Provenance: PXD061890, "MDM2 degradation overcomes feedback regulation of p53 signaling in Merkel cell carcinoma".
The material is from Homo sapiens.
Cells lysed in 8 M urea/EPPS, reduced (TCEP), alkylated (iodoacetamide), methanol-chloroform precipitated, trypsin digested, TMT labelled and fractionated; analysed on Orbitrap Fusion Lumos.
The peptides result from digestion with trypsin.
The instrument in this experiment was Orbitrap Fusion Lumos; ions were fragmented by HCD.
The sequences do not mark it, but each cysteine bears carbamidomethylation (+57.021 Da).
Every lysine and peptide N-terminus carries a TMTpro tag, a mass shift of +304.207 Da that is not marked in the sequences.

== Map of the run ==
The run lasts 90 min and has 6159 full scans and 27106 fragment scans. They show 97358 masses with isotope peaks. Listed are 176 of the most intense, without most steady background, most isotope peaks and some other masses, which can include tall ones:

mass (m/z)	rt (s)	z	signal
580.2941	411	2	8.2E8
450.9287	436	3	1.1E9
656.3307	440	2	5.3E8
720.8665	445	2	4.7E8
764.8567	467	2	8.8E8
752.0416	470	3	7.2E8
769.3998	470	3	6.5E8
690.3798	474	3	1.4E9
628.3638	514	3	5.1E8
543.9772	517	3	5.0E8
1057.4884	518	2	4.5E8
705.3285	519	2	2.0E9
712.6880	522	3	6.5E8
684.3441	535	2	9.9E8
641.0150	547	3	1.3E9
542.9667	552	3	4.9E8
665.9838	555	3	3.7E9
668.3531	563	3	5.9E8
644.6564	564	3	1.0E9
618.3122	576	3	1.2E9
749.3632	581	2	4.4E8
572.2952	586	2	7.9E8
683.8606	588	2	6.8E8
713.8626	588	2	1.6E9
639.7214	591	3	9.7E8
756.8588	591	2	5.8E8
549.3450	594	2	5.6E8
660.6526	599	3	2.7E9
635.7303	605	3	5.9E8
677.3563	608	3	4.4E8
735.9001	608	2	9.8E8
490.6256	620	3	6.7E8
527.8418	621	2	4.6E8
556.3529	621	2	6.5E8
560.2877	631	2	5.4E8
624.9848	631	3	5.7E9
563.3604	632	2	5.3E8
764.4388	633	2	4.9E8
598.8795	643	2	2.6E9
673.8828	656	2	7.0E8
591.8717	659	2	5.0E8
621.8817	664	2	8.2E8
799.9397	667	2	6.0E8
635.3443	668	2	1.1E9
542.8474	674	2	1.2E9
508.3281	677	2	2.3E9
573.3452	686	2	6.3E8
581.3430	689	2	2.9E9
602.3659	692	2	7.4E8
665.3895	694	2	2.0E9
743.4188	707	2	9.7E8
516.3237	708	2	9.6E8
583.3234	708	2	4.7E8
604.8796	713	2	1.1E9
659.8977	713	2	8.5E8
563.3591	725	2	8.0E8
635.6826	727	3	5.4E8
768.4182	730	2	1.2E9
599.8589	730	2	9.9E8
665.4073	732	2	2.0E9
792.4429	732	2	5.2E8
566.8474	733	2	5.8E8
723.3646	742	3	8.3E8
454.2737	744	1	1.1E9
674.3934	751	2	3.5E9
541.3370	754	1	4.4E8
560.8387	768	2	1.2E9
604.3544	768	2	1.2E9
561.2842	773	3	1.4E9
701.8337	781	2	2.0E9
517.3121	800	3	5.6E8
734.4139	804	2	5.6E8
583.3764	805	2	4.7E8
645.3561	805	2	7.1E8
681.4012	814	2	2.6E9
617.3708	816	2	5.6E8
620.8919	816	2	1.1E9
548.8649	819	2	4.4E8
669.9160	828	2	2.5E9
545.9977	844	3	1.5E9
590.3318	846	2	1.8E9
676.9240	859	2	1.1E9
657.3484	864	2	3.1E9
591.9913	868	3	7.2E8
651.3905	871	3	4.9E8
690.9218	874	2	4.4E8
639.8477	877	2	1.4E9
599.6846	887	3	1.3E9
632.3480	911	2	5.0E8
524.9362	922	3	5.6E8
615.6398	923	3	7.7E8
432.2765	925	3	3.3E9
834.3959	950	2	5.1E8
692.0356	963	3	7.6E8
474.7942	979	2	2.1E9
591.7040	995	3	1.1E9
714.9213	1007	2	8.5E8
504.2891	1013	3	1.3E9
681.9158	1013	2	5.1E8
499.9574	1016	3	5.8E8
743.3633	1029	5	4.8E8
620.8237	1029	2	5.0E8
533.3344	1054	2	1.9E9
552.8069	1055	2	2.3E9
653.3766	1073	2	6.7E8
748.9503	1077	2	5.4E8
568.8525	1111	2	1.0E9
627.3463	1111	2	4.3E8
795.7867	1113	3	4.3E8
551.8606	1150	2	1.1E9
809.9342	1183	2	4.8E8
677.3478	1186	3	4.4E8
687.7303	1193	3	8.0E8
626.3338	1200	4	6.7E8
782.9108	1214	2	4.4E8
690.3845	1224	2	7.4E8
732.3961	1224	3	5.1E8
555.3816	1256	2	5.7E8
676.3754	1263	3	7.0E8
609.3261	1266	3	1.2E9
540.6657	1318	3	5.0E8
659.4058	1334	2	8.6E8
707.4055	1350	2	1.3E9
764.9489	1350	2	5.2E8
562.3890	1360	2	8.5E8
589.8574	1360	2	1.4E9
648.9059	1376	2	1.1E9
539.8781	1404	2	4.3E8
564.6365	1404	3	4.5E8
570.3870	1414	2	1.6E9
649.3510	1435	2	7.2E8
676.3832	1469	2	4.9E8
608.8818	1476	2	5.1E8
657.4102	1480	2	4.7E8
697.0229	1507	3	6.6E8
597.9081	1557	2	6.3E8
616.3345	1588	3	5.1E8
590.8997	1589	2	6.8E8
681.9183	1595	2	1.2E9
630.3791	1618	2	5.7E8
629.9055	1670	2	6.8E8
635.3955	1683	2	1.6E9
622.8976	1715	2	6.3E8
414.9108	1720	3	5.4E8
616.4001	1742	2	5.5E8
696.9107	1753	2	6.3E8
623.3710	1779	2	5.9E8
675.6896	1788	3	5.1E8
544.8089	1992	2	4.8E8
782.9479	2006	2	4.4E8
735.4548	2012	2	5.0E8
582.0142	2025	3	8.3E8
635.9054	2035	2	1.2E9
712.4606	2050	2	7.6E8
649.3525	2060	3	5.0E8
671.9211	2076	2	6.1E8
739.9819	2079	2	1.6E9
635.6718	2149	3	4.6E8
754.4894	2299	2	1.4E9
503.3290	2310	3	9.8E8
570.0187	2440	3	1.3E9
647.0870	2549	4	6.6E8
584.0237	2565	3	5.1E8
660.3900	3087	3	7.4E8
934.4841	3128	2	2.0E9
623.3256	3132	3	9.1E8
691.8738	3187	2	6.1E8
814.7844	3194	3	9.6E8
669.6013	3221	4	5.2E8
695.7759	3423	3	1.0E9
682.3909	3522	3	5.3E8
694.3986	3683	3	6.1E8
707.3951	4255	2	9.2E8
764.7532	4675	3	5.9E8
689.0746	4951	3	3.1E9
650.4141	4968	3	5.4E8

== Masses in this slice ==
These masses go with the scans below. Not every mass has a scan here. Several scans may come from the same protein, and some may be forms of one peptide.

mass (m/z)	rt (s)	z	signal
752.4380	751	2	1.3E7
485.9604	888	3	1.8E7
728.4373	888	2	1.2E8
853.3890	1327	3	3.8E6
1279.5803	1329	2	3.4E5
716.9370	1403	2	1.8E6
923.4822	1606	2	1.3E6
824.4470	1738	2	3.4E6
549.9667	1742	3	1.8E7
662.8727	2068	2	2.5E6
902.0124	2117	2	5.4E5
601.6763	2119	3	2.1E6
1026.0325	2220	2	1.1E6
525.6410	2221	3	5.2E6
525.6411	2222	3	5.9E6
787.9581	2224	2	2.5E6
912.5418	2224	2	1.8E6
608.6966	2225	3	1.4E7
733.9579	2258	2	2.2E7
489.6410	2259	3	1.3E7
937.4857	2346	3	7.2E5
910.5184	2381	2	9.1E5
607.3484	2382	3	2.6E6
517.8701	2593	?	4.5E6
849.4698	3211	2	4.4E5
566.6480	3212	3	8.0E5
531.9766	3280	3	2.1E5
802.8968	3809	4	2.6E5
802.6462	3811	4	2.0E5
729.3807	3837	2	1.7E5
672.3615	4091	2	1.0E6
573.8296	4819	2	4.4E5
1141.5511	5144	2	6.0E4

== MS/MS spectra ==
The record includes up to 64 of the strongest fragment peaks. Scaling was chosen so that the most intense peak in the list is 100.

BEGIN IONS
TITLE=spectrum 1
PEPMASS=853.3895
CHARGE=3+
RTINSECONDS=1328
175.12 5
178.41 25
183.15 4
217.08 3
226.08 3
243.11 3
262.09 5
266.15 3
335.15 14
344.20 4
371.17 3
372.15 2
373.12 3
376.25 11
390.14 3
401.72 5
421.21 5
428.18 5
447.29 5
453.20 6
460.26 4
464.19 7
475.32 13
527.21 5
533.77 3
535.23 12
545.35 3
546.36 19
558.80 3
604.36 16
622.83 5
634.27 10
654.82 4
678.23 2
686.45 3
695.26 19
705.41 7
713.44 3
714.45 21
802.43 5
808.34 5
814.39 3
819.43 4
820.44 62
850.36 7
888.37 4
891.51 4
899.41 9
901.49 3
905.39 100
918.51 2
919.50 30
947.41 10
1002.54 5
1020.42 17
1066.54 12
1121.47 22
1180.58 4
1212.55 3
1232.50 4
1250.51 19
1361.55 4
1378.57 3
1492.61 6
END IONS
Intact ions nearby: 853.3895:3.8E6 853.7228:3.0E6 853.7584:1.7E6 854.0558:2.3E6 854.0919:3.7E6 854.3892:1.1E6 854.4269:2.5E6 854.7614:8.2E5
Putative peptide: AVETDVM[Oxidation]NQETDPLCAECR
Chance of being right: 99%
Could also be: nothing close
Source protein: Pseudouridylate synthase RPUSD2 (RPUSD2, Q8IZ73)
Fragment annotation: 905.39 (y7), 820.44 (b5), 919.50 (b6), 1121.47 (y9), 695.26 (y5), 1250.51 (y10), 1020.42 (y8), 604.36 (b3), 335.15 (y2), 475.32 (b2), 1066.54 (b7), 535.23 (y4), 376.25 (b1), 705.41 (b4), 464.19 (y3), 453.20 (y7²⁺), 1492.61 (y12), 262.09 (int(M[Oxidation]N)), 1002.54 (b7-CH4SO), 808.34 (y6), 175.12 (y1), 802.43 (b5-H2O), 891.51 (a6), 1180.58 (b8), 1232.50 (y10-H2O), 888.37 (y7-NH3), 1361.55 (y11-NH3), 1378.57 (y11), 901.49 (b6-H2O), 390.14 (int(M[Oxidation]NQ)), 371.17 (int(PLC)), 243.11 (int(NQ)), 217.08 (int(TD)), 372.15 (int(NQE)), 678.23 (y5-NH3)
Probably co-isolated: AAVPAPPPEPEGQDPPAPSQDTS (3+), giving 447.29 (b2), 546.36 (b3), 634.27 (y6), 714.45 (b5), 899.41 (y9)

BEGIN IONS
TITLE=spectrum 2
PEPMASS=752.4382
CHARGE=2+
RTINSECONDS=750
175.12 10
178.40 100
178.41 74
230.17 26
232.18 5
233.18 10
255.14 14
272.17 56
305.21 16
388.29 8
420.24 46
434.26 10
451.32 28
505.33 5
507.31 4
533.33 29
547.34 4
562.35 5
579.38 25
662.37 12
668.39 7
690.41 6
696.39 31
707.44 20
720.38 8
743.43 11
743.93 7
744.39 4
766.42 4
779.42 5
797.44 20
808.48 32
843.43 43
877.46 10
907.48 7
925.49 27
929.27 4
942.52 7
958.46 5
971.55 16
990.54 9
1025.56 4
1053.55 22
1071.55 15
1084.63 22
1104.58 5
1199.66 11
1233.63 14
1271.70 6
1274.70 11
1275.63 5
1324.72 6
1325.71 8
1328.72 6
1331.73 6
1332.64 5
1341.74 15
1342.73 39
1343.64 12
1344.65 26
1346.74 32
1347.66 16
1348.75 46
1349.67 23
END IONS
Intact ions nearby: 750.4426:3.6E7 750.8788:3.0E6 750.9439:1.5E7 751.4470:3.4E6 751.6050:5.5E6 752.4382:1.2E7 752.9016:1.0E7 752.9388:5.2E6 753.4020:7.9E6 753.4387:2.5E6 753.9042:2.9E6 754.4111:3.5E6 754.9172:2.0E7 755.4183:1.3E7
Putative peptide: DLYTQQK
Chance of being right: 99%
Could also be: nothing close
Source protein: Protein LZIC (LZIC, Q8WZA0)
Fragment annotation: 420.24 (b1), 808.48 (y4), 696.39 (b3), 533.33 (b2), 451.32 (y1), 925.49 (b5), 579.38 (y2), 1053.55 (b6), 1084.63 (y6), 797.44 (b4), 707.44 (y3), 971.55 (y5), 305.21 (tag ion), 743.43 (precursor-H2O²⁺), 668.39 (a3), 907.48 (b5-H2O), 743.93 (precursor-NH3²⁺), 690.41 (y3-NH3), 505.33 (a2), 562.35 (y2-NH3), 779.42 (b4-H2O), 1025.56 (a6)

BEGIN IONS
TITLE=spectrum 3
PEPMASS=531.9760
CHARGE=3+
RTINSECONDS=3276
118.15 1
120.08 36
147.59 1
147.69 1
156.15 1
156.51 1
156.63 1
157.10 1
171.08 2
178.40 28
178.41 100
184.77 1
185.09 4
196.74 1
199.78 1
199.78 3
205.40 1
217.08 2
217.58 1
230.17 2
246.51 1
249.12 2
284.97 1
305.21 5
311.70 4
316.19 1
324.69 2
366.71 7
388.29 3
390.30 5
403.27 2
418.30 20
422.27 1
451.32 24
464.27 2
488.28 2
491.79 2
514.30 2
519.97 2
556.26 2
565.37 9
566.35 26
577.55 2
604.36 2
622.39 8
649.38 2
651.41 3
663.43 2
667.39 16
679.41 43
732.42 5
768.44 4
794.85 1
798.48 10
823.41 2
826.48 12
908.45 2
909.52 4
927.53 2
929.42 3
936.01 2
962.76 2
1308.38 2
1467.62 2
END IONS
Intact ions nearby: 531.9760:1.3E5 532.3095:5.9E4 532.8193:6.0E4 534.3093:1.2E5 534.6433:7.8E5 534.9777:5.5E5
Putative peptide: LFGGFTTDK
Chance of being right: 99%
Could also be: nothing close
Source protein: Kelch domain-containing protein 2 (KLHDC2, Q9Y2U9)
Fragment annotation: 679.41 (b4), 120.08 (immonium F), 566.35 (y2), 451.32 (y1), 418.30 (b1), 667.39 (y3), 826.48 (b5), 798.48 (a5), 565.37 (b2), 622.39 (b3), 390.30 (a1), 305.21 (tag ion), 909.52 (b6-H2O), 768.44 (y4), 651.41 (a4), 649.38 (y3-H2O), 927.53 (b6), 249.12 (int(FT)), 217.08 (int(TD))

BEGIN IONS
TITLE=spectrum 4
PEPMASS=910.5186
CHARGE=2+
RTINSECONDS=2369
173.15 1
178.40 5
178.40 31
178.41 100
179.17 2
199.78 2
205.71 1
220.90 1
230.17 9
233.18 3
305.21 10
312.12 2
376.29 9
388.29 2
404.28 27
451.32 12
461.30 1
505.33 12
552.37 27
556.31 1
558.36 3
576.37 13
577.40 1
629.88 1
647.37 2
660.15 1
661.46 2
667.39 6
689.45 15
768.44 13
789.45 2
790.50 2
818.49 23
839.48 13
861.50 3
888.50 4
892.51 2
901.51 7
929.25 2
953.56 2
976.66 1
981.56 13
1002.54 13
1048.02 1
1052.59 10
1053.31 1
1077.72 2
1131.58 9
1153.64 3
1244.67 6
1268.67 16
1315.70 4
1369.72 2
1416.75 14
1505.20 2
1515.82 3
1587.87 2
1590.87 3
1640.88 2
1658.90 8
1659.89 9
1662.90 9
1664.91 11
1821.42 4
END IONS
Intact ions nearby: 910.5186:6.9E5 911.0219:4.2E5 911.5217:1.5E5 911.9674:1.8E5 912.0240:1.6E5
Putative peptide: VTALEYATDTK
Chance of being right: 99%
Could also be: nothing close
Source protein: Haloacid dehalogenase-like hydrolase domain-containing protein 2 (HDHD2, Q9H0R4)
Fragment annotation: 552.37 (y2), 404.28 (b1), 818.49 (b5), 1268.67 (b9), 689.45 (b4), 1416.75 (y10), 1002.54 (y6), 839.48 (y5), 981.56 (b6), 768.44 (y4), 576.37 (b3), 505.33 (b2), 451.32 (y1), 1052.59 (b7), 305.21 (tag ion), 1131.58 (y7), 376.29 (a1), 901.51 (precursor-H2O²⁺), 667.39 (y3), 1244.67 (y8), 1315.70 (y9), 1153.64 (b8), 558.36 (b3-H2O), 953.56 (a6), 1369.72 (b10), 790.50 (a5), 661.46 (a4)

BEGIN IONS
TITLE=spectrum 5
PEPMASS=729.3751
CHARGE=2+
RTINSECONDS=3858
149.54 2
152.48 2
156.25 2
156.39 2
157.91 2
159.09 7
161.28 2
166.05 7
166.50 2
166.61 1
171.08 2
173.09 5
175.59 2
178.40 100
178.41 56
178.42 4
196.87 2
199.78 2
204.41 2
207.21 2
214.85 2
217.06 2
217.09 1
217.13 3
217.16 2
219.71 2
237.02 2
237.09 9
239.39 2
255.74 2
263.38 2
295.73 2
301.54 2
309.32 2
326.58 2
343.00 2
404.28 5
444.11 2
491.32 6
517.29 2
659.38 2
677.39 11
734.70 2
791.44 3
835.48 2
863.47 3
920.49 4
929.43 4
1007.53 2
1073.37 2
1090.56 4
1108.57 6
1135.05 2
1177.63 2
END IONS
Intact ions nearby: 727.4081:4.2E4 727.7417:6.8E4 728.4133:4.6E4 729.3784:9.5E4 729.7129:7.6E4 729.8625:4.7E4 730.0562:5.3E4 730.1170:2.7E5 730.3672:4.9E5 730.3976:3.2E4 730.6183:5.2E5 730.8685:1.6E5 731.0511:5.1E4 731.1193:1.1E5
Putative peptide: VSWWGSTLAM[Oxidation]
Chance of being right: 99%
Could also be: nothing close
Source protein: E3 SUMO-protein ligase ZBED1 (ZBED1, O96006)
Fragment annotation: 677.39 (b3), 237.09 (y2), 166.05 (y1), 159.09 (immonium W), 1108.57 (b7), 491.32 (b2), 404.28 (b1), 173.09 (y2-CH4SO), 1090.56 (b7-H2O), 920.49 (b5), 863.47 (b4), 1007.53 (b6), 659.38 (b3-H2O), 835.48 (a4)

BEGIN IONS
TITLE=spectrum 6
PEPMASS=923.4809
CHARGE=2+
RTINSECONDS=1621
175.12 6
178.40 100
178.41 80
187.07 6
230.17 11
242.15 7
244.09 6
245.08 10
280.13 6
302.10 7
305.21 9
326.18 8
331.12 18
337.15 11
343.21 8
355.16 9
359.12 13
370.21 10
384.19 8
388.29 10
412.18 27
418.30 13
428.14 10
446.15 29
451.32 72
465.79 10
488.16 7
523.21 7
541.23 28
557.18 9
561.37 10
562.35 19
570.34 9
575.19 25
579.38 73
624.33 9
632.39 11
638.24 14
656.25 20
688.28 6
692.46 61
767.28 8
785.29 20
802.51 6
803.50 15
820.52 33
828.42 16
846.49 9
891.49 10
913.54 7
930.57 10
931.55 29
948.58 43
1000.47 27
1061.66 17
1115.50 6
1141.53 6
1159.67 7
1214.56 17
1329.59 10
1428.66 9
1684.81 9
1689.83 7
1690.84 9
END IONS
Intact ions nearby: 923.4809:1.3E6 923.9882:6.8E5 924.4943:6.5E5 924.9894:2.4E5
Putative peptide: LVDVDGDEEAGVPAR
Chance of being right: 90%
Could also be: nothing close
Source protein: Isoform 3 of RasGAP-activating-like protein 1 (RASAL1, O95294-3)
Fragment annotation: 1000.47 (y10), 1214.56 (y12), 828.42 (y8), 418.30 (b1), 632.39 (b3), 1329.59 (y13), 846.49 (b5), 1428.66 (y14), 570.34 (y6), 305.21 (tag ion), 326.18 (y3-NH3), 343.21 (y3), 175.12 (y1), 1115.50 (y11)

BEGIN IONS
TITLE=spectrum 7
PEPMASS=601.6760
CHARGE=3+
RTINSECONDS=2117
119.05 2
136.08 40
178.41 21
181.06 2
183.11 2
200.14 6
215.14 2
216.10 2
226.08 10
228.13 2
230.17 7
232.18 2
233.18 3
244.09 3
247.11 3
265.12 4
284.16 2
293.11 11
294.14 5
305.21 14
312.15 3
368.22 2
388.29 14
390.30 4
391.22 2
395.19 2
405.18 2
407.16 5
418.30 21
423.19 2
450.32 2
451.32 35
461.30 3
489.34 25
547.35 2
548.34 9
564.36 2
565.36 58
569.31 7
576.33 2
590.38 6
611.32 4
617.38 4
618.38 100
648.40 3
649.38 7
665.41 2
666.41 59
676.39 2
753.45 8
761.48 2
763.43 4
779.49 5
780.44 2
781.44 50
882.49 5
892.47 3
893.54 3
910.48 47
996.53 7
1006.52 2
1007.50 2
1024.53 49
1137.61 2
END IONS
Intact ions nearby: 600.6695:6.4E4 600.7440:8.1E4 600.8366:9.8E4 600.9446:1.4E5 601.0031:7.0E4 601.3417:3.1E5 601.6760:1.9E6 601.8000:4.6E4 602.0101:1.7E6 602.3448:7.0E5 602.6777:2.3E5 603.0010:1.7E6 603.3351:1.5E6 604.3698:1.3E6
Putative peptide: LAEYENLTNK
Chance of being right: 99%
Could also be: nothing close
Source protein: Ninein (NIN, Q8N4C6)
Fragment annotation: 618.38 (b3), 666.41 (y3), 565.36 (y2), 781.44 (b4), 1024.53 (b6), 910.48 (b5), 136.08 (immonium Y), 451.32 (y1), 489.34 (b2), 418.30 (b1), 305.21 (tag ion), 293.11 (int(EY)), 226.08 (int(EN-H2O)), 548.34 (y2-NH3), 753.45 (a4), 996.53 (a6), 649.38 (y3-NH3), 590.38 (a3), 200.14 (int(NL-CO)), 779.49 (y4), 882.49 (a5), 407.16 (int(YEN)), 265.12 (int(EY-CO)), 763.43 (b4-H2O), 390.30 (a1), 893.54 (y5), 648.40 (y3-H2O), 244.09 (int(EN)), 892.47 (b5-H2O), 1007.50 (b6-NH3), 1006.52 (b6-H2O), 216.10 (int(TN)), 1137.61 (b7), 215.14 (int(LT)), 228.13 (int(NL)), 761.48 (y4-H2O), 547.35 (y2-H2O)

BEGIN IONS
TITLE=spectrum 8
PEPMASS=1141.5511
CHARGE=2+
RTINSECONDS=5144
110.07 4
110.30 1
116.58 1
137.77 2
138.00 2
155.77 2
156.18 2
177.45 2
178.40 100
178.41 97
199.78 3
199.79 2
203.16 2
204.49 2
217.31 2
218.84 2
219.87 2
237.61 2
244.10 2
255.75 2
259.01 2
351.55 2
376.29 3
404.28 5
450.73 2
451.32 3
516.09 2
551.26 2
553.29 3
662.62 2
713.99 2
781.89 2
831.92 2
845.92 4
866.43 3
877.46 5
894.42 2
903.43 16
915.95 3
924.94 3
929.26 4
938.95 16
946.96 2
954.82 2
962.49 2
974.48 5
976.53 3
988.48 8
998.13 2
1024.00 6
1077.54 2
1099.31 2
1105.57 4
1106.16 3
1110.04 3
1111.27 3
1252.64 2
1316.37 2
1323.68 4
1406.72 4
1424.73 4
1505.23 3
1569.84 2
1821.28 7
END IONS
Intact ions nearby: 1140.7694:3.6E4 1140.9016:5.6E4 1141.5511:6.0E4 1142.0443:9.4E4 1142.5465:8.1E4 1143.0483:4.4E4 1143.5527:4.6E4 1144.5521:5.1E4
Putative peptide: no reliable match

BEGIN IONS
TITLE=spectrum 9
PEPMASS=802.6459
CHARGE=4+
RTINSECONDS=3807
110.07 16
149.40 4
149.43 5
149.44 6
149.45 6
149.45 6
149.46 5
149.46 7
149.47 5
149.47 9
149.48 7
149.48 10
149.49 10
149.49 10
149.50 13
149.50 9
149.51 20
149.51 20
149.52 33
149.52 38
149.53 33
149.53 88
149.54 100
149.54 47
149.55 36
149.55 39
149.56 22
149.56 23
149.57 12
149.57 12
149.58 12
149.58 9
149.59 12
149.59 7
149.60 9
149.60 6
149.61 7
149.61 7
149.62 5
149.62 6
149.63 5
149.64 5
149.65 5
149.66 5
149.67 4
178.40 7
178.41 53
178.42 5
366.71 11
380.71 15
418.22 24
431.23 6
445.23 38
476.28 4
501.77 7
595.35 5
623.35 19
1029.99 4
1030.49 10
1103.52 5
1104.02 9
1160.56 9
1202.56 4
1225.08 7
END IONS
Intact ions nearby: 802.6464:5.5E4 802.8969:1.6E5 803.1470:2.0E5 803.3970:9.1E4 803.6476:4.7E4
Putative peptide: GNFHEIFNLTENERPLAVCEN[Deamidated]GWR
Chance of being right: 75%
Could also be: nothing close
Source protein: GRAM domain-containing protein 4 (GRAMD4, Q6IC98), if the peptide is right
Fragment annotation: 445.23 (b5²⁺), 418.22 (y3), 623.35 (b3), 110.07 (immonium H), 380.71 (b4²⁺), 1030.49 (y17²⁺ 13C), 1104.02 (y18²⁺ 13C), 501.77 (b6²⁺), 1103.52 (y18²⁺), 595.35 (a3), 1029.99 (y17²⁺), 1202.56 (y10), 476.28 (b2)

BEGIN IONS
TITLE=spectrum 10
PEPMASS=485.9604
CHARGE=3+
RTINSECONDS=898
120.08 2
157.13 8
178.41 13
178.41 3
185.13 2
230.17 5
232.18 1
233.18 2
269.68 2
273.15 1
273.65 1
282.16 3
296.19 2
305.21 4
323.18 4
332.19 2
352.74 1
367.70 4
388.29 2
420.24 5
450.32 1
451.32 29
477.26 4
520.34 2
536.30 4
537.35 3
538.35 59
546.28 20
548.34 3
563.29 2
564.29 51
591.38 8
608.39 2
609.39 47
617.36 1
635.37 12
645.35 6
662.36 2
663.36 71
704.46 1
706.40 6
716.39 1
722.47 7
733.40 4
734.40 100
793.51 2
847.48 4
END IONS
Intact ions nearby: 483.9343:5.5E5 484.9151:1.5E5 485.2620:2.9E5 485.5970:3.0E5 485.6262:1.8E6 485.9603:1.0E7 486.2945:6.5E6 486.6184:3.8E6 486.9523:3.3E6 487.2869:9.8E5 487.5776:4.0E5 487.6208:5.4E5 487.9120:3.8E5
Putative peptide: DGSVAIASK
Chance of being right: 99%
Could also be: nothing close
Source protein: Succinyl-CoA:3-ketoacid coenzyme A transferase 1, mitochondrial (OXCT1, P55809)
Fragment annotation: 734.40 (b5), 663.36 (b4), 538.35 (y2), 564.29 (b3), 609.39 (y3), 451.32 (y1), 546.28 (b3-H2O), 635.37 (a4), 157.13 (int(AI-CO)), 591.38 (y3-H2O), 722.47 (y4), 645.35 (b4-H2O), 706.40 (a5), 420.24 (b1), 536.30 (a3), 847.48 (b6), 305.21 (tag ion), 477.26 (b2), 185.13 (int(AI)), 269.68 (y2²⁺), 520.34 (y2-H2O), 793.51 (y5), 296.19 (y3-H2O²⁺), 704.46 (y4-H2O), 716.39 (b5-H2O), 352.74 (y4-H2O²⁺)

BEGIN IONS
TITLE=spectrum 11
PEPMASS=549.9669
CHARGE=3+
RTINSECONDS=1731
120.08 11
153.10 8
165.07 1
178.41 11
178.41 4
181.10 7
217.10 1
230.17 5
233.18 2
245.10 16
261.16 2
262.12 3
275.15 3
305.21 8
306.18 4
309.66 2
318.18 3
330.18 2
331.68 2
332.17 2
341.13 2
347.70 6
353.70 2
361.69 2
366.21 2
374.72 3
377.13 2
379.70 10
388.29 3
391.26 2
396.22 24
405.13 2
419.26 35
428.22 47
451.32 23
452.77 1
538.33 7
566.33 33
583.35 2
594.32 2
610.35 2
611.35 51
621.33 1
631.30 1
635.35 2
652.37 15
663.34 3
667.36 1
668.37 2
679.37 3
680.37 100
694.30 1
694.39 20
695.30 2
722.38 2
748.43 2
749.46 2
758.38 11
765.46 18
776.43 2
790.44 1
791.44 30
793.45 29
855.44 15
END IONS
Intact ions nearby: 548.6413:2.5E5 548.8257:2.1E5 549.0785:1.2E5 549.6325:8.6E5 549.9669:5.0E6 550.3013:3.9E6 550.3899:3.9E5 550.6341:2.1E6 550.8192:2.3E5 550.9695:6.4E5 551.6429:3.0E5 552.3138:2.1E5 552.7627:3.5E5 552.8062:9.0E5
Putative peptide: NFNLPM[Oxidation]CK
Chance of being right: 99%
Could also be: nothing close
Source protein: Succinyl-CoA:3-ketoacid coenzyme A transferase 1, mitochondrial (OXCT1, P55809)
Fragment annotation: 680.37 (b3), 611.35 (y2), 428.22 (y4²⁺), 419.26 (b1), 566.33 (b2), 791.44 (y4-CH4SO), 793.45 (b4), 396.22 (y4-CH4SO²⁺), 451.32 (y1), 694.39 (y3-CH4SO), 765.46 (a4), 245.10 (int(PM[Oxidation])), 652.37 (a3), 855.44 (y4), 120.08 (immonium F), 758.38 (y3), 379.70 (y3²⁺), 305.21 (tag ion), 538.33 (a2), 347.70 (y3-CH4SO²⁺), 306.18 (y2²⁺), 262.12 (int(FN)), 663.34 (b3-NH3), 776.43 (b4-NH3), 405.13 (int(PM[Oxidation]C)), 391.26 (a1), 594.32 (y2-NH3), 217.10 (int(PM[Oxidation]-CO))

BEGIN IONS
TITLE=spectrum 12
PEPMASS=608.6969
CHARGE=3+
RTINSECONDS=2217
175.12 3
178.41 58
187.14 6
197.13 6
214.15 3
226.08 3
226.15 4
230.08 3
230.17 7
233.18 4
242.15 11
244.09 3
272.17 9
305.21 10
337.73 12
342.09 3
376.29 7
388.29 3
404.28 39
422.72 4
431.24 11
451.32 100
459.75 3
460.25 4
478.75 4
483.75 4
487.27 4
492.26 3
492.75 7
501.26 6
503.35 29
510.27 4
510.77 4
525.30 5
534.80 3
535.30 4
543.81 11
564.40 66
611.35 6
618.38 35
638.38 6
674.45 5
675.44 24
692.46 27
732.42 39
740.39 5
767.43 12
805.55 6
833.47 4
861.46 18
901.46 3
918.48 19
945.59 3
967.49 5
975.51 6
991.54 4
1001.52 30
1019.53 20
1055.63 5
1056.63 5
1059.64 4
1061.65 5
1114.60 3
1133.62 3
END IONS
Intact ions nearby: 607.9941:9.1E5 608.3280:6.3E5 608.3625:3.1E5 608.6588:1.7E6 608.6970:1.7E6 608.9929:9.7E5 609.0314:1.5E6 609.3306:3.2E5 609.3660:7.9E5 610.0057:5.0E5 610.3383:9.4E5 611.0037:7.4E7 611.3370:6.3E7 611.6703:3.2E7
Putative peptide: VVDNEGTLQLK
Chance of being right: 99%
Could also be: nothing close
Source protein: WD repeat-containing protein 13 (WDR13, Q9H1Z4)
Fragment annotation: 451.32 (y1), 564.40 (y2), 404.28 (b1), 732.42 (b4), 618.38 (b3), 1001.52 (b7-H2O), 503.35 (b2), 692.46 (y3), 675.44 (y3-NH3), 1019.53 (b7), 918.48 (b6), 861.46 (b5), 242.15 (int(LQ)), 305.21 (tag ion), 376.29 (a1), 805.55 (y4), 674.45 (y3-H2O), 991.54 (a7), 833.47 (a5), 226.08 (int(NE-H2O)), 230.08 (int(DN)), 901.46 (b6-NH3), 244.09 (int(NE)), 214.15 (int(LQ-CO)), 1114.60 (b8-H2O)

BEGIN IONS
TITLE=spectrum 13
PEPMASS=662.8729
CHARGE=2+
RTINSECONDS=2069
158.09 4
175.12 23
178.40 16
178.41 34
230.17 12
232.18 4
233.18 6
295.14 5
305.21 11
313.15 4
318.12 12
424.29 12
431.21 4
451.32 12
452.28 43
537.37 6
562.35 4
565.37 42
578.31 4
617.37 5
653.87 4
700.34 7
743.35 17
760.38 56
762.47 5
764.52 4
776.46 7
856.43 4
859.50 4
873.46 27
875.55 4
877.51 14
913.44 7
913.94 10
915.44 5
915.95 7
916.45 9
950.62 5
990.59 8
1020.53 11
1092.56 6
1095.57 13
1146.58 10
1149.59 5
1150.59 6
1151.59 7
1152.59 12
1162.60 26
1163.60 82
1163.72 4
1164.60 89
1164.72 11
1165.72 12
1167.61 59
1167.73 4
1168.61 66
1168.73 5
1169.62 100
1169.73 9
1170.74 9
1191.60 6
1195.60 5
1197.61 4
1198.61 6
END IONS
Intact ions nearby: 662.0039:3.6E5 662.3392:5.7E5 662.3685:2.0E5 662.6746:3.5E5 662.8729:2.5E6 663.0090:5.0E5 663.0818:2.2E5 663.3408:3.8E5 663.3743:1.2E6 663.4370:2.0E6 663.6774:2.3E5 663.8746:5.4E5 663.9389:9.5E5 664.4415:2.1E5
Putative peptide: FLPGGTLCR
Chance of being right: 99%
Could also be: nothing close
Source protein: Disintegrin and metalloproteinase domain-containing protein 9 (ADAM9, Q13443)
Fragment annotation: 760.38 (y7), 452.28 (b1), 565.37 (b2), 873.46 (y8), 175.12 (y1), 743.35 (y7-NH3), 877.51 (b6), 424.29 (a1), 318.12 (y2-NH3), 305.21 (tag ion), 990.59 (b7), 776.46 (b5), 537.37 (a2), 295.14 (y5-NH3²⁺), 313.15 (int(PGGT)), 856.43 (y8-NH3), 158.09 (y1-NH3), 653.87 (precursor-H2O²⁺), 431.21 (y3-NH3), 859.50 (b6-H2O)
Probably co-isolated: ASVSLLK (2+), giving 451.32 (y1), 562.35 (b3), 762.47 (b5), 764.52 (y4), 875.55 (b6), 950.62 (y6)

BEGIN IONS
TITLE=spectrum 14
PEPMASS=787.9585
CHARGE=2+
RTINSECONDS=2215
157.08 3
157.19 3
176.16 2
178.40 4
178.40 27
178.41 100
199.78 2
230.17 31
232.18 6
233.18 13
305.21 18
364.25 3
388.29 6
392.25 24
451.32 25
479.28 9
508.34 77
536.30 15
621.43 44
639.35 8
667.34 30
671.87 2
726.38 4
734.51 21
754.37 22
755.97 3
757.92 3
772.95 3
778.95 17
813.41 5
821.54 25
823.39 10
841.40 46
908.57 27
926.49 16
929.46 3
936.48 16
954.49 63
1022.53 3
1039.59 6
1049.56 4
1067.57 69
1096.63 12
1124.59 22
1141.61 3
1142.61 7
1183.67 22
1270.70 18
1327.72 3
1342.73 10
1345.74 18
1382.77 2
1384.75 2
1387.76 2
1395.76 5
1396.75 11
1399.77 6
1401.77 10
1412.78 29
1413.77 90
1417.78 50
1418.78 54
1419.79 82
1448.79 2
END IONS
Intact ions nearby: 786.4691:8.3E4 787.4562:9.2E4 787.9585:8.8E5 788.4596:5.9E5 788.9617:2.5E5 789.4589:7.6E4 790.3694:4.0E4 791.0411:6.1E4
Putative peptide: SSGMSSLLGK
Chance of being right: 99%
Could also be: nothing close
Source protein: Craniofacial development protein 1 (CFDP1, Q9UEE9)
Fragment annotation: 508.34 (y2), 1067.57 (b8), 954.49 (b7), 841.40 (b6), 621.43 (y3), 667.34 (b4), 908.57 (y6), 821.54 (y5), 451.32 (y1), 392.25 (b1), 1183.67 (y9), 1124.59 (b9), 754.37 (b5), 734.51 (y4), 305.21 (tag ion), 778.95 (precursor-H2O²⁺), 936.48 (b7-H2O), 926.49 (a7), 536.30 (b3), 1096.63 (y8), 823.39 (b6-H2O), 479.28 (b2), 639.35 (a4), 813.41 (a6), 1049.56 (b8-H2O), 726.38 (a5), 364.25 (a1)

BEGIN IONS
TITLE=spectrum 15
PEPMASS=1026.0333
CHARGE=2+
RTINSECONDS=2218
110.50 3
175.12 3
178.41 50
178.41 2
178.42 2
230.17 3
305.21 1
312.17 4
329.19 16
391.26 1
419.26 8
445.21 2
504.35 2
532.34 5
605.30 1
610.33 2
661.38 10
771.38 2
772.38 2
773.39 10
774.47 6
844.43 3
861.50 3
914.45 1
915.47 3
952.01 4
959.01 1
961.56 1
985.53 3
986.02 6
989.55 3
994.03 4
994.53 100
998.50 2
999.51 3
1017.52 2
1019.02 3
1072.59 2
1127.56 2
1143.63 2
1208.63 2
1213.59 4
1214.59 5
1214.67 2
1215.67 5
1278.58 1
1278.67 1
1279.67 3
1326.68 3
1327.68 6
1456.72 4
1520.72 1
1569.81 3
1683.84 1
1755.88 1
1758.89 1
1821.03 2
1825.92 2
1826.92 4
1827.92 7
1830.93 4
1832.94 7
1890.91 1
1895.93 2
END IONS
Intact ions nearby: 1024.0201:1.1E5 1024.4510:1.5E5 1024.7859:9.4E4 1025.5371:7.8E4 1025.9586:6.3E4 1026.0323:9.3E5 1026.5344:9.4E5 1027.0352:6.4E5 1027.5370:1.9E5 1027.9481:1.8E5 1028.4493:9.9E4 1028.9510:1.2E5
Putative peptide: NLELSQM[Oxidation]AAPAFEPGR
Chance of being right: 99%
Could also be: nothing close
Source protein: Exosome complex component RRP45 (EXOSC9, Q06265)
Fragment annotation: 329.19 (y3), 661.38 (b3), 773.39 (y7), 419.26 (b1), 774.47 (b4), 1214.59 (y12-CH4SO 13C), 532.34 (b2), 994.03 (precursor-CH4SO²⁺), 1213.59 (y12-CH4SO), 312.17 (y3-NH3), 861.50 (b5), 175.12 (y1), 844.43 (y8), 915.47 (y9), 999.51 (y10-CH4SO 13C), 1326.68 (y13-CH4SO), 989.55 (b6), 1143.63 (b8-CH4SO), 998.50 (y10-CH4SO), 1072.59 (b7-CH4SO), 1017.52 (precursor-NH3²⁺), 504.35 (a2), 1214.67 (b9-CH4SO), 445.21 (int(PAFE)), 605.30 (y5), 305.21 (tag ion), 1278.67 (b9), 961.56 (a6), 391.26 (a1)

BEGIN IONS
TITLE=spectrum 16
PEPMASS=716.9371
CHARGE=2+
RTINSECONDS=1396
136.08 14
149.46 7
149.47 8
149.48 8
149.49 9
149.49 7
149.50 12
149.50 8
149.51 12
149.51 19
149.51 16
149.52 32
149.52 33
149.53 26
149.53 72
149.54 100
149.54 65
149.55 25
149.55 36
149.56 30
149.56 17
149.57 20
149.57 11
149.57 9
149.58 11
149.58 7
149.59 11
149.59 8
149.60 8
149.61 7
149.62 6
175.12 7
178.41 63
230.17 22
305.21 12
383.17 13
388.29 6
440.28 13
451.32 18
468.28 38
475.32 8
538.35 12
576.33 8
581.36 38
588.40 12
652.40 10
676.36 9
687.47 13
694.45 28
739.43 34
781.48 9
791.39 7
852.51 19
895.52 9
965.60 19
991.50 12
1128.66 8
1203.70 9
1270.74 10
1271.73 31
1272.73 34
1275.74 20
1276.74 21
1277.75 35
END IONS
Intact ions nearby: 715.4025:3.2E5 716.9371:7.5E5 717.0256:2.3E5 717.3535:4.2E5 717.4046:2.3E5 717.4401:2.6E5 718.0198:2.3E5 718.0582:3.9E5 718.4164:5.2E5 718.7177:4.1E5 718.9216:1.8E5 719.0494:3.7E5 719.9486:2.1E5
Putative peptide: YLISNSK
Chance of being right: 99%
Could also be: nothing close
Source protein: DDB1- and CUL4-associated factor 11 (DCAF11, Q8TEB1)
Fragment annotation: 581.36 (b2), 468.28 (b1), 739.43 (y4), 694.45 (b3), 852.51 (y5), 965.60 (y6), 451.32 (y1), 136.08 (immonium Y), 440.28 (a1), 305.21 (tag ion), 538.35 (y2), 652.40 (y3), 895.52 (b5), 781.48 (b4)

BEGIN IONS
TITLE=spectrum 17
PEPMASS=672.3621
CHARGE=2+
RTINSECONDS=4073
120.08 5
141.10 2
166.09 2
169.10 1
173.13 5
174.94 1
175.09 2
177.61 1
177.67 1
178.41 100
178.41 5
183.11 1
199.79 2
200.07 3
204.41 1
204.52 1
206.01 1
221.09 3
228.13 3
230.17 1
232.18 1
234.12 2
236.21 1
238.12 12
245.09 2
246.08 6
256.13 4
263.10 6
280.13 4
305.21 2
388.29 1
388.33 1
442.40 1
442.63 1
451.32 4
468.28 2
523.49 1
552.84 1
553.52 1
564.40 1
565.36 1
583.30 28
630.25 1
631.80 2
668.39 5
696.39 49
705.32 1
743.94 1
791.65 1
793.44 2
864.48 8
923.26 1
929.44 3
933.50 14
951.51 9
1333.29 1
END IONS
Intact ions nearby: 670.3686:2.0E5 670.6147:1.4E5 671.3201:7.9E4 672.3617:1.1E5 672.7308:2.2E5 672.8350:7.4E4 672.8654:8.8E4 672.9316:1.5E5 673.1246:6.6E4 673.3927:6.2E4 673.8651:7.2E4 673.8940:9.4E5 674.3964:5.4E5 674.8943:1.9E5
Putative peptide: YDLPASINF
Chance of being right: 99%
Could also be: nothing close
Source protein: Lysosomal acid lipase/cholesteryl ester hydrolase (LIPA, P38571)
Fragment annotation: 696.39 (b3), 583.30 (b2), 933.50 (b6-H2O), 238.12 (int(PAS-H2O)), 951.51 (b6), 864.48 (b5), 263.10 (y2-NH3), 120.08 (immonium F), 668.39 (a3), 280.13 (y2), 256.13 (int(PAS)), 228.13 (int(IN)), 166.09 (y1), 141.10 (int(PA-CO)), 468.28 (b1), 793.44 (b4), 305.21 (tag ion), 169.10 (int(PA))

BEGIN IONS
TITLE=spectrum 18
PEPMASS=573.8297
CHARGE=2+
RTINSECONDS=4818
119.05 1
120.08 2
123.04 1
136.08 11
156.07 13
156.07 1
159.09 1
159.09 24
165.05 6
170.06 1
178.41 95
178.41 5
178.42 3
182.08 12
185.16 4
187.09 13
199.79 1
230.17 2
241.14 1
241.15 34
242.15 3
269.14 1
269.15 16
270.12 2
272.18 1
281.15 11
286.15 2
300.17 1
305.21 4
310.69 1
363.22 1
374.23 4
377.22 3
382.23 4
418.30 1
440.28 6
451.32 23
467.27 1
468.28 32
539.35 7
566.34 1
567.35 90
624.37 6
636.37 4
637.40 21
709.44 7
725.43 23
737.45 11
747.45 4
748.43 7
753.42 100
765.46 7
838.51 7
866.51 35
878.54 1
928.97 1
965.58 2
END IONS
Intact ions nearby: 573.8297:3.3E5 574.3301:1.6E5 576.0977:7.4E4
Putative peptide: unassigned

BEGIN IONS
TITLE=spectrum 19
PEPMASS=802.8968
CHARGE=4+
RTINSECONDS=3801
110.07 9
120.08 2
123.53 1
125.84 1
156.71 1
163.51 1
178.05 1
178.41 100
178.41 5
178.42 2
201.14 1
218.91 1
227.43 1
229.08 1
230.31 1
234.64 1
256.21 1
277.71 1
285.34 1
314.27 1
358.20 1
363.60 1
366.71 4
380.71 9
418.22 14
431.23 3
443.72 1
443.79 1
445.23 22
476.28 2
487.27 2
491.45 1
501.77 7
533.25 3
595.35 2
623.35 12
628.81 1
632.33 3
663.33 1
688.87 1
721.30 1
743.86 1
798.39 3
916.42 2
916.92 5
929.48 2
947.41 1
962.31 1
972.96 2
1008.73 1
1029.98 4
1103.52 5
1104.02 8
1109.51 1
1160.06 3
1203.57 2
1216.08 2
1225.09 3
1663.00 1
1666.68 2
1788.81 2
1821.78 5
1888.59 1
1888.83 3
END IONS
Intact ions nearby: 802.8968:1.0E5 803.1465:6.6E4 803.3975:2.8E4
Putative peptide: GNFHEIFNLTENERPLAVCEN[Deamidated]GWR at M+1
Chance of being right: 80%
Could also be: nothing close
Source protein: GRAM domain-containing protein 4 (GRAMD4, Q6IC98), if the peptide is right
Fragment annotation: 445.23 (b5²⁺), 418.22 (y3), 623.35 (b3), 380.71 (b4²⁺), 110.07 (immonium H), 1104.02 (y18²⁺ 13C), 501.77 (b6²⁺), 916.92 (y15²⁺ 13C), 1103.52 (y18²⁺), 1029.98 (y17²⁺), 1160.06 (y19²⁺), 632.33 (b8²⁺), 798.39 (precursor-NH3⁴⁺), 533.25 (y4), 595.35 (a3), 1216.08 (y20-NH3²⁺), 120.08 (immonium F), 916.42 (y15²⁺), 476.28 (b2), 972.96 (y16²⁺), 688.87 (b9²⁺)

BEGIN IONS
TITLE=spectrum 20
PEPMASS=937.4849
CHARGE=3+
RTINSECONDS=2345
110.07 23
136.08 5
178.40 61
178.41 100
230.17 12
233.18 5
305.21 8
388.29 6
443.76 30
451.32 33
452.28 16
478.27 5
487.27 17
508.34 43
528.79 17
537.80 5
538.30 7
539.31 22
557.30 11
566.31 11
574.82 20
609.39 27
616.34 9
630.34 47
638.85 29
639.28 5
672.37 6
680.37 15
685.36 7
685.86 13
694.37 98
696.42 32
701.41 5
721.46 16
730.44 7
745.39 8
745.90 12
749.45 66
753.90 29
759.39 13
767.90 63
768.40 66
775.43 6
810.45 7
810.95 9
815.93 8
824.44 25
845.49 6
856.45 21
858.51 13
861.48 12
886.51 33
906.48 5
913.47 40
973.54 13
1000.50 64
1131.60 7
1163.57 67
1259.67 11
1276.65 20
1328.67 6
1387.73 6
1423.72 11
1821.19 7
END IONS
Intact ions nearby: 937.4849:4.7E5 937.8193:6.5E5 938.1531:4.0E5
Putative peptide: FSPIHSTGQQFIYSGCSTGK
Chance of being right: 99%
Could also be: nothing close
Source protein: DDB1- and CUL4-associated factor 11 (DCAF11, Q8TEB1)
Fragment annotation: 694.37 (b10²⁺), 1163.57 (y8), 768.40 (b11²⁺ 13C), 749.45 (b4), 1000.50 (y7), 767.90 (b11²⁺), 630.34 (b9²⁺), 508.34 (y2), 913.47 (y6), 451.32 (y1), 886.51 (b5), 696.42 (y4), 443.76 (b5²⁺), 609.39 (y3), 824.44 (b12²⁺), 110.07 (immonium H), 539.31 (b2), 856.45 (y5), 1276.65 (y9), 487.27 (b6²⁺), 528.79 (b7-H2O²⁺), 721.46 (a4), 452.28 (b1), 685.86 (b10-NH3²⁺), 759.39 (b11-NH3²⁺), 858.51 (a5), 973.54 (b6), 1423.72 (y10), 566.31 (b8²⁺), 1259.67 (b9), 557.30 (b8-H2O²⁺), 815.93 (b12-NH3²⁺), 305.21 (tag ion), 685.36 (b10-H2O²⁺), 1131.60 (b8), 538.30 (b7²⁺ 13C), 1387.73 (b10), 537.80 (b7²⁺), 478.27 (b6-H2O²⁺), 136.08 (immonium Y)

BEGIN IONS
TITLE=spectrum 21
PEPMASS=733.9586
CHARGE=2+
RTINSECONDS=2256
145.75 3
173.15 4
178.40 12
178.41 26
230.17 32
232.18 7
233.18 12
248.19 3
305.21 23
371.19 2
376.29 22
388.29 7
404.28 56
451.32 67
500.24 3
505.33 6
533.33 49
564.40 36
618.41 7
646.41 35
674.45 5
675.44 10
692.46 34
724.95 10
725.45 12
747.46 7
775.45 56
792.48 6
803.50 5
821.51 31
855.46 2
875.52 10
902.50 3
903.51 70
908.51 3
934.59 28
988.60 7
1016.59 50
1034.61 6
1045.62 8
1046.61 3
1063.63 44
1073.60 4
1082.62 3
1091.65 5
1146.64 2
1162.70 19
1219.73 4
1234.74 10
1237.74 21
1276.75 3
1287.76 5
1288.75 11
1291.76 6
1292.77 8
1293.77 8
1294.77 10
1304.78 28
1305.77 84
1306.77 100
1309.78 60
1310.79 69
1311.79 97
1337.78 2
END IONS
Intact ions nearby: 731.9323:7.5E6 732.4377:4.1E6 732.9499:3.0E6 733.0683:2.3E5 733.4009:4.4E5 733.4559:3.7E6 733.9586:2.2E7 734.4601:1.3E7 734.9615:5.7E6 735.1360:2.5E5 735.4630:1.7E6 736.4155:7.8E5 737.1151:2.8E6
Putative peptide: VELEQLK
Chance of being right: 99%
Could also be: nothing close
Source protein: Protein FAM114A2 (FAM114A2, Q9NRY5)
Fragment annotation: 903.51 (b5), 451.32 (y1), 404.28 (b1), 775.45 (b4), 1016.59 (b6), 533.33 (b2), 1063.63 (y6), 564.40 (y2), 646.41 (b3), 692.46 (y3), 821.51 (y4), 934.59 (y5), 305.21 (tag ion), 376.29 (a1), 725.45 (precursor-NH3²⁺), 675.44 (y3-NH3), 875.52 (a5), 724.95 (precursor-H2O²⁺), 1045.62 (y6-H2O), 618.41 (a3), 988.60 (a6), 747.46 (a4), 505.33 (a2), 803.50 (y4-H2O), 674.45 (y3-H2O), 500.24 (int(ELEQ)), 1046.61 (y6-NH3), 371.19 (int(LEQ))

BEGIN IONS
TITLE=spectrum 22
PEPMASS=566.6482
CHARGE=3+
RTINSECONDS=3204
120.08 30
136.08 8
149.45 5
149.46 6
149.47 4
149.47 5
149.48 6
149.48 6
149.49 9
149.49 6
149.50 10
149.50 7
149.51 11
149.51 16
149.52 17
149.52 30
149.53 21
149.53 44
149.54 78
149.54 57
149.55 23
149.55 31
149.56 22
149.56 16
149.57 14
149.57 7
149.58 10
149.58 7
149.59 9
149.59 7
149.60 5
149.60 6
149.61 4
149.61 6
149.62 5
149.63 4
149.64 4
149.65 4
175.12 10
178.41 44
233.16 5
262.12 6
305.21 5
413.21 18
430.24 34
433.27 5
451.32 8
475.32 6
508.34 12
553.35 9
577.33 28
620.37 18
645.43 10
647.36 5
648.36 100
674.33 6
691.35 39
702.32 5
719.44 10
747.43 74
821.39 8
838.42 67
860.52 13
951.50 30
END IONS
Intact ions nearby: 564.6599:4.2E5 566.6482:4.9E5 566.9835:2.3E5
Putative peptide: GASGAVIFNFPGTR
Chance of being right: 99%
Could also be: nothing close
Source protein: E3 ubiquitin-protein ligase RNF128 (RNF128, Q8TEB7)
Fragment annotation: 648.36 (b5), 747.43 (b6), 838.42 (y7), 691.35 (y6), 430.24 (y4), 951.50 (y8), 120.08 (immonium F), 577.33 (b4), 413.21 (y4-NH3), 620.37 (a5), 860.52 (b7), 175.12 (y1), 719.44 (a6), 821.39 (y7-NH3), 262.12 (int(FN)), 674.33 (y6-NH3), 433.27 (b2), 305.21 (tag ion)

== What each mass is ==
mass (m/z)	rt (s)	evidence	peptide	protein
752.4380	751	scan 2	DLYTQQK	LZIC
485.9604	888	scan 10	DGSVAIASK	OXCT1
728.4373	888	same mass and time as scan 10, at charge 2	DGSVAIASK	OXCT1
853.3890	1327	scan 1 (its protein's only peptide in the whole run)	AVETDVM[Oxidation]NQETDPLCAECR	RPUSD2 (rests on one peptide)
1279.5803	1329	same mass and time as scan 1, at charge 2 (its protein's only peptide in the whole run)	AVETDVM[Oxidation]NQETDPLCAECR	RPUSD2 (rests on one peptide)
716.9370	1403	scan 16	YLISNSK	DCAF11
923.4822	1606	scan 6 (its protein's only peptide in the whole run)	LVDVDGDEEAGVPAR	RASAL1 (rests on one peptide)
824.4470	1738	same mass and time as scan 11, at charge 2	NFNLPM[Oxidation]CK	OXCT1
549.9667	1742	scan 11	NFNLPM[Oxidation]CK	OXCT1
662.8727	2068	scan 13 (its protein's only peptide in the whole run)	FLPGGTLCR	ADAM9 (rests on one peptide)
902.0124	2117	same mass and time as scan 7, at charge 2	LAEYENLTNK	NIN
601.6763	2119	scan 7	LAEYENLTNK	NIN
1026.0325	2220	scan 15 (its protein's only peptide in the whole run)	NLELSQM[Oxidation]AAPAFEPGR	EXOSC9 (rests on one peptide)
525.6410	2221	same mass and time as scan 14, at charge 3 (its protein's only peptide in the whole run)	SSGMSSLLGK	CFDP1 (rests on one peptide)
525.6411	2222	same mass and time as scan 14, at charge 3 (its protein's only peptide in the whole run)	SSGMSSLLGK	CFDP1 (rests on one peptide)
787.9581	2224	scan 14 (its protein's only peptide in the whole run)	SSGMSSLLGK	CFDP1 (rests on one peptide)
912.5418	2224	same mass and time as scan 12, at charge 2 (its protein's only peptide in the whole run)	VVDNEGTLQLK	WDR13 (rests on one peptide)
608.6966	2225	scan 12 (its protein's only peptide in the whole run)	VVDNEGTLQLK	WDR13 (rests on one peptide)
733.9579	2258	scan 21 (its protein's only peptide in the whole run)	VELEQLK	FAM114A2 (rests on one peptide)
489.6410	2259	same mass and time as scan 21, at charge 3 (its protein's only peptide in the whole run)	VELEQLK	FAM114A2 (rests on one peptide)
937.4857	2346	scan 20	FSPIHSTGQQFIYSGCSTGK	DCAF11
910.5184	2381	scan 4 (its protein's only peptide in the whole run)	VTALEYATDTK	HDHD2 (rests on one peptide)
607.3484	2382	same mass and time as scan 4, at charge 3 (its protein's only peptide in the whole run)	VTALEYATDTK	HDHD2 (rests on one peptide)
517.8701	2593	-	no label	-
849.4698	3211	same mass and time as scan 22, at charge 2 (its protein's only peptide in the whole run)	GASGAVIFNFPGTR	RNF128 (rests on one peptide)
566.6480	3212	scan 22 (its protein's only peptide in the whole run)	GASGAVIFNFPGTR	RNF128 (rests on one peptide)
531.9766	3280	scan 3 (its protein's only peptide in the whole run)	LFGGFTTDK	KLHDC2 (rests on one peptide)
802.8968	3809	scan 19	GNFHEIFNLTENERPLAVCEN[Deamidated]GWR at M+1 (uncertain)	GRAMD4, if the peptide is right
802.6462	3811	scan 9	GNFHEIFNLTENERPLAVCEN[Deamidated]GWR (uncertain)	GRAMD4, if the peptide is right
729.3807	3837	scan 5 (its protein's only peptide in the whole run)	VSWWGSTLAM[Oxidation]	ZBED1 (rests on one peptide)
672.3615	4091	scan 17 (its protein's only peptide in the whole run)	YDLPASINF	LIPA (rests on one peptide)
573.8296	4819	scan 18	no label	-
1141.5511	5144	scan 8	no label	-

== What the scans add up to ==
- Scans 10 and 11: 2 peptides of Succinyl-CoA:3-ketoacid coenzyme A transferase 1, mitochondrial (OXCT1, P55809). These scans cover residues 177-185 and 229-236 of its 520 residues.
- Scans 16 and 20: 2 peptides of DDB1- and CUL4-associated factor 11 (DCAF11, Q8TEB1). These scans cover residues 369-375 and 445-464 of its 546 residues.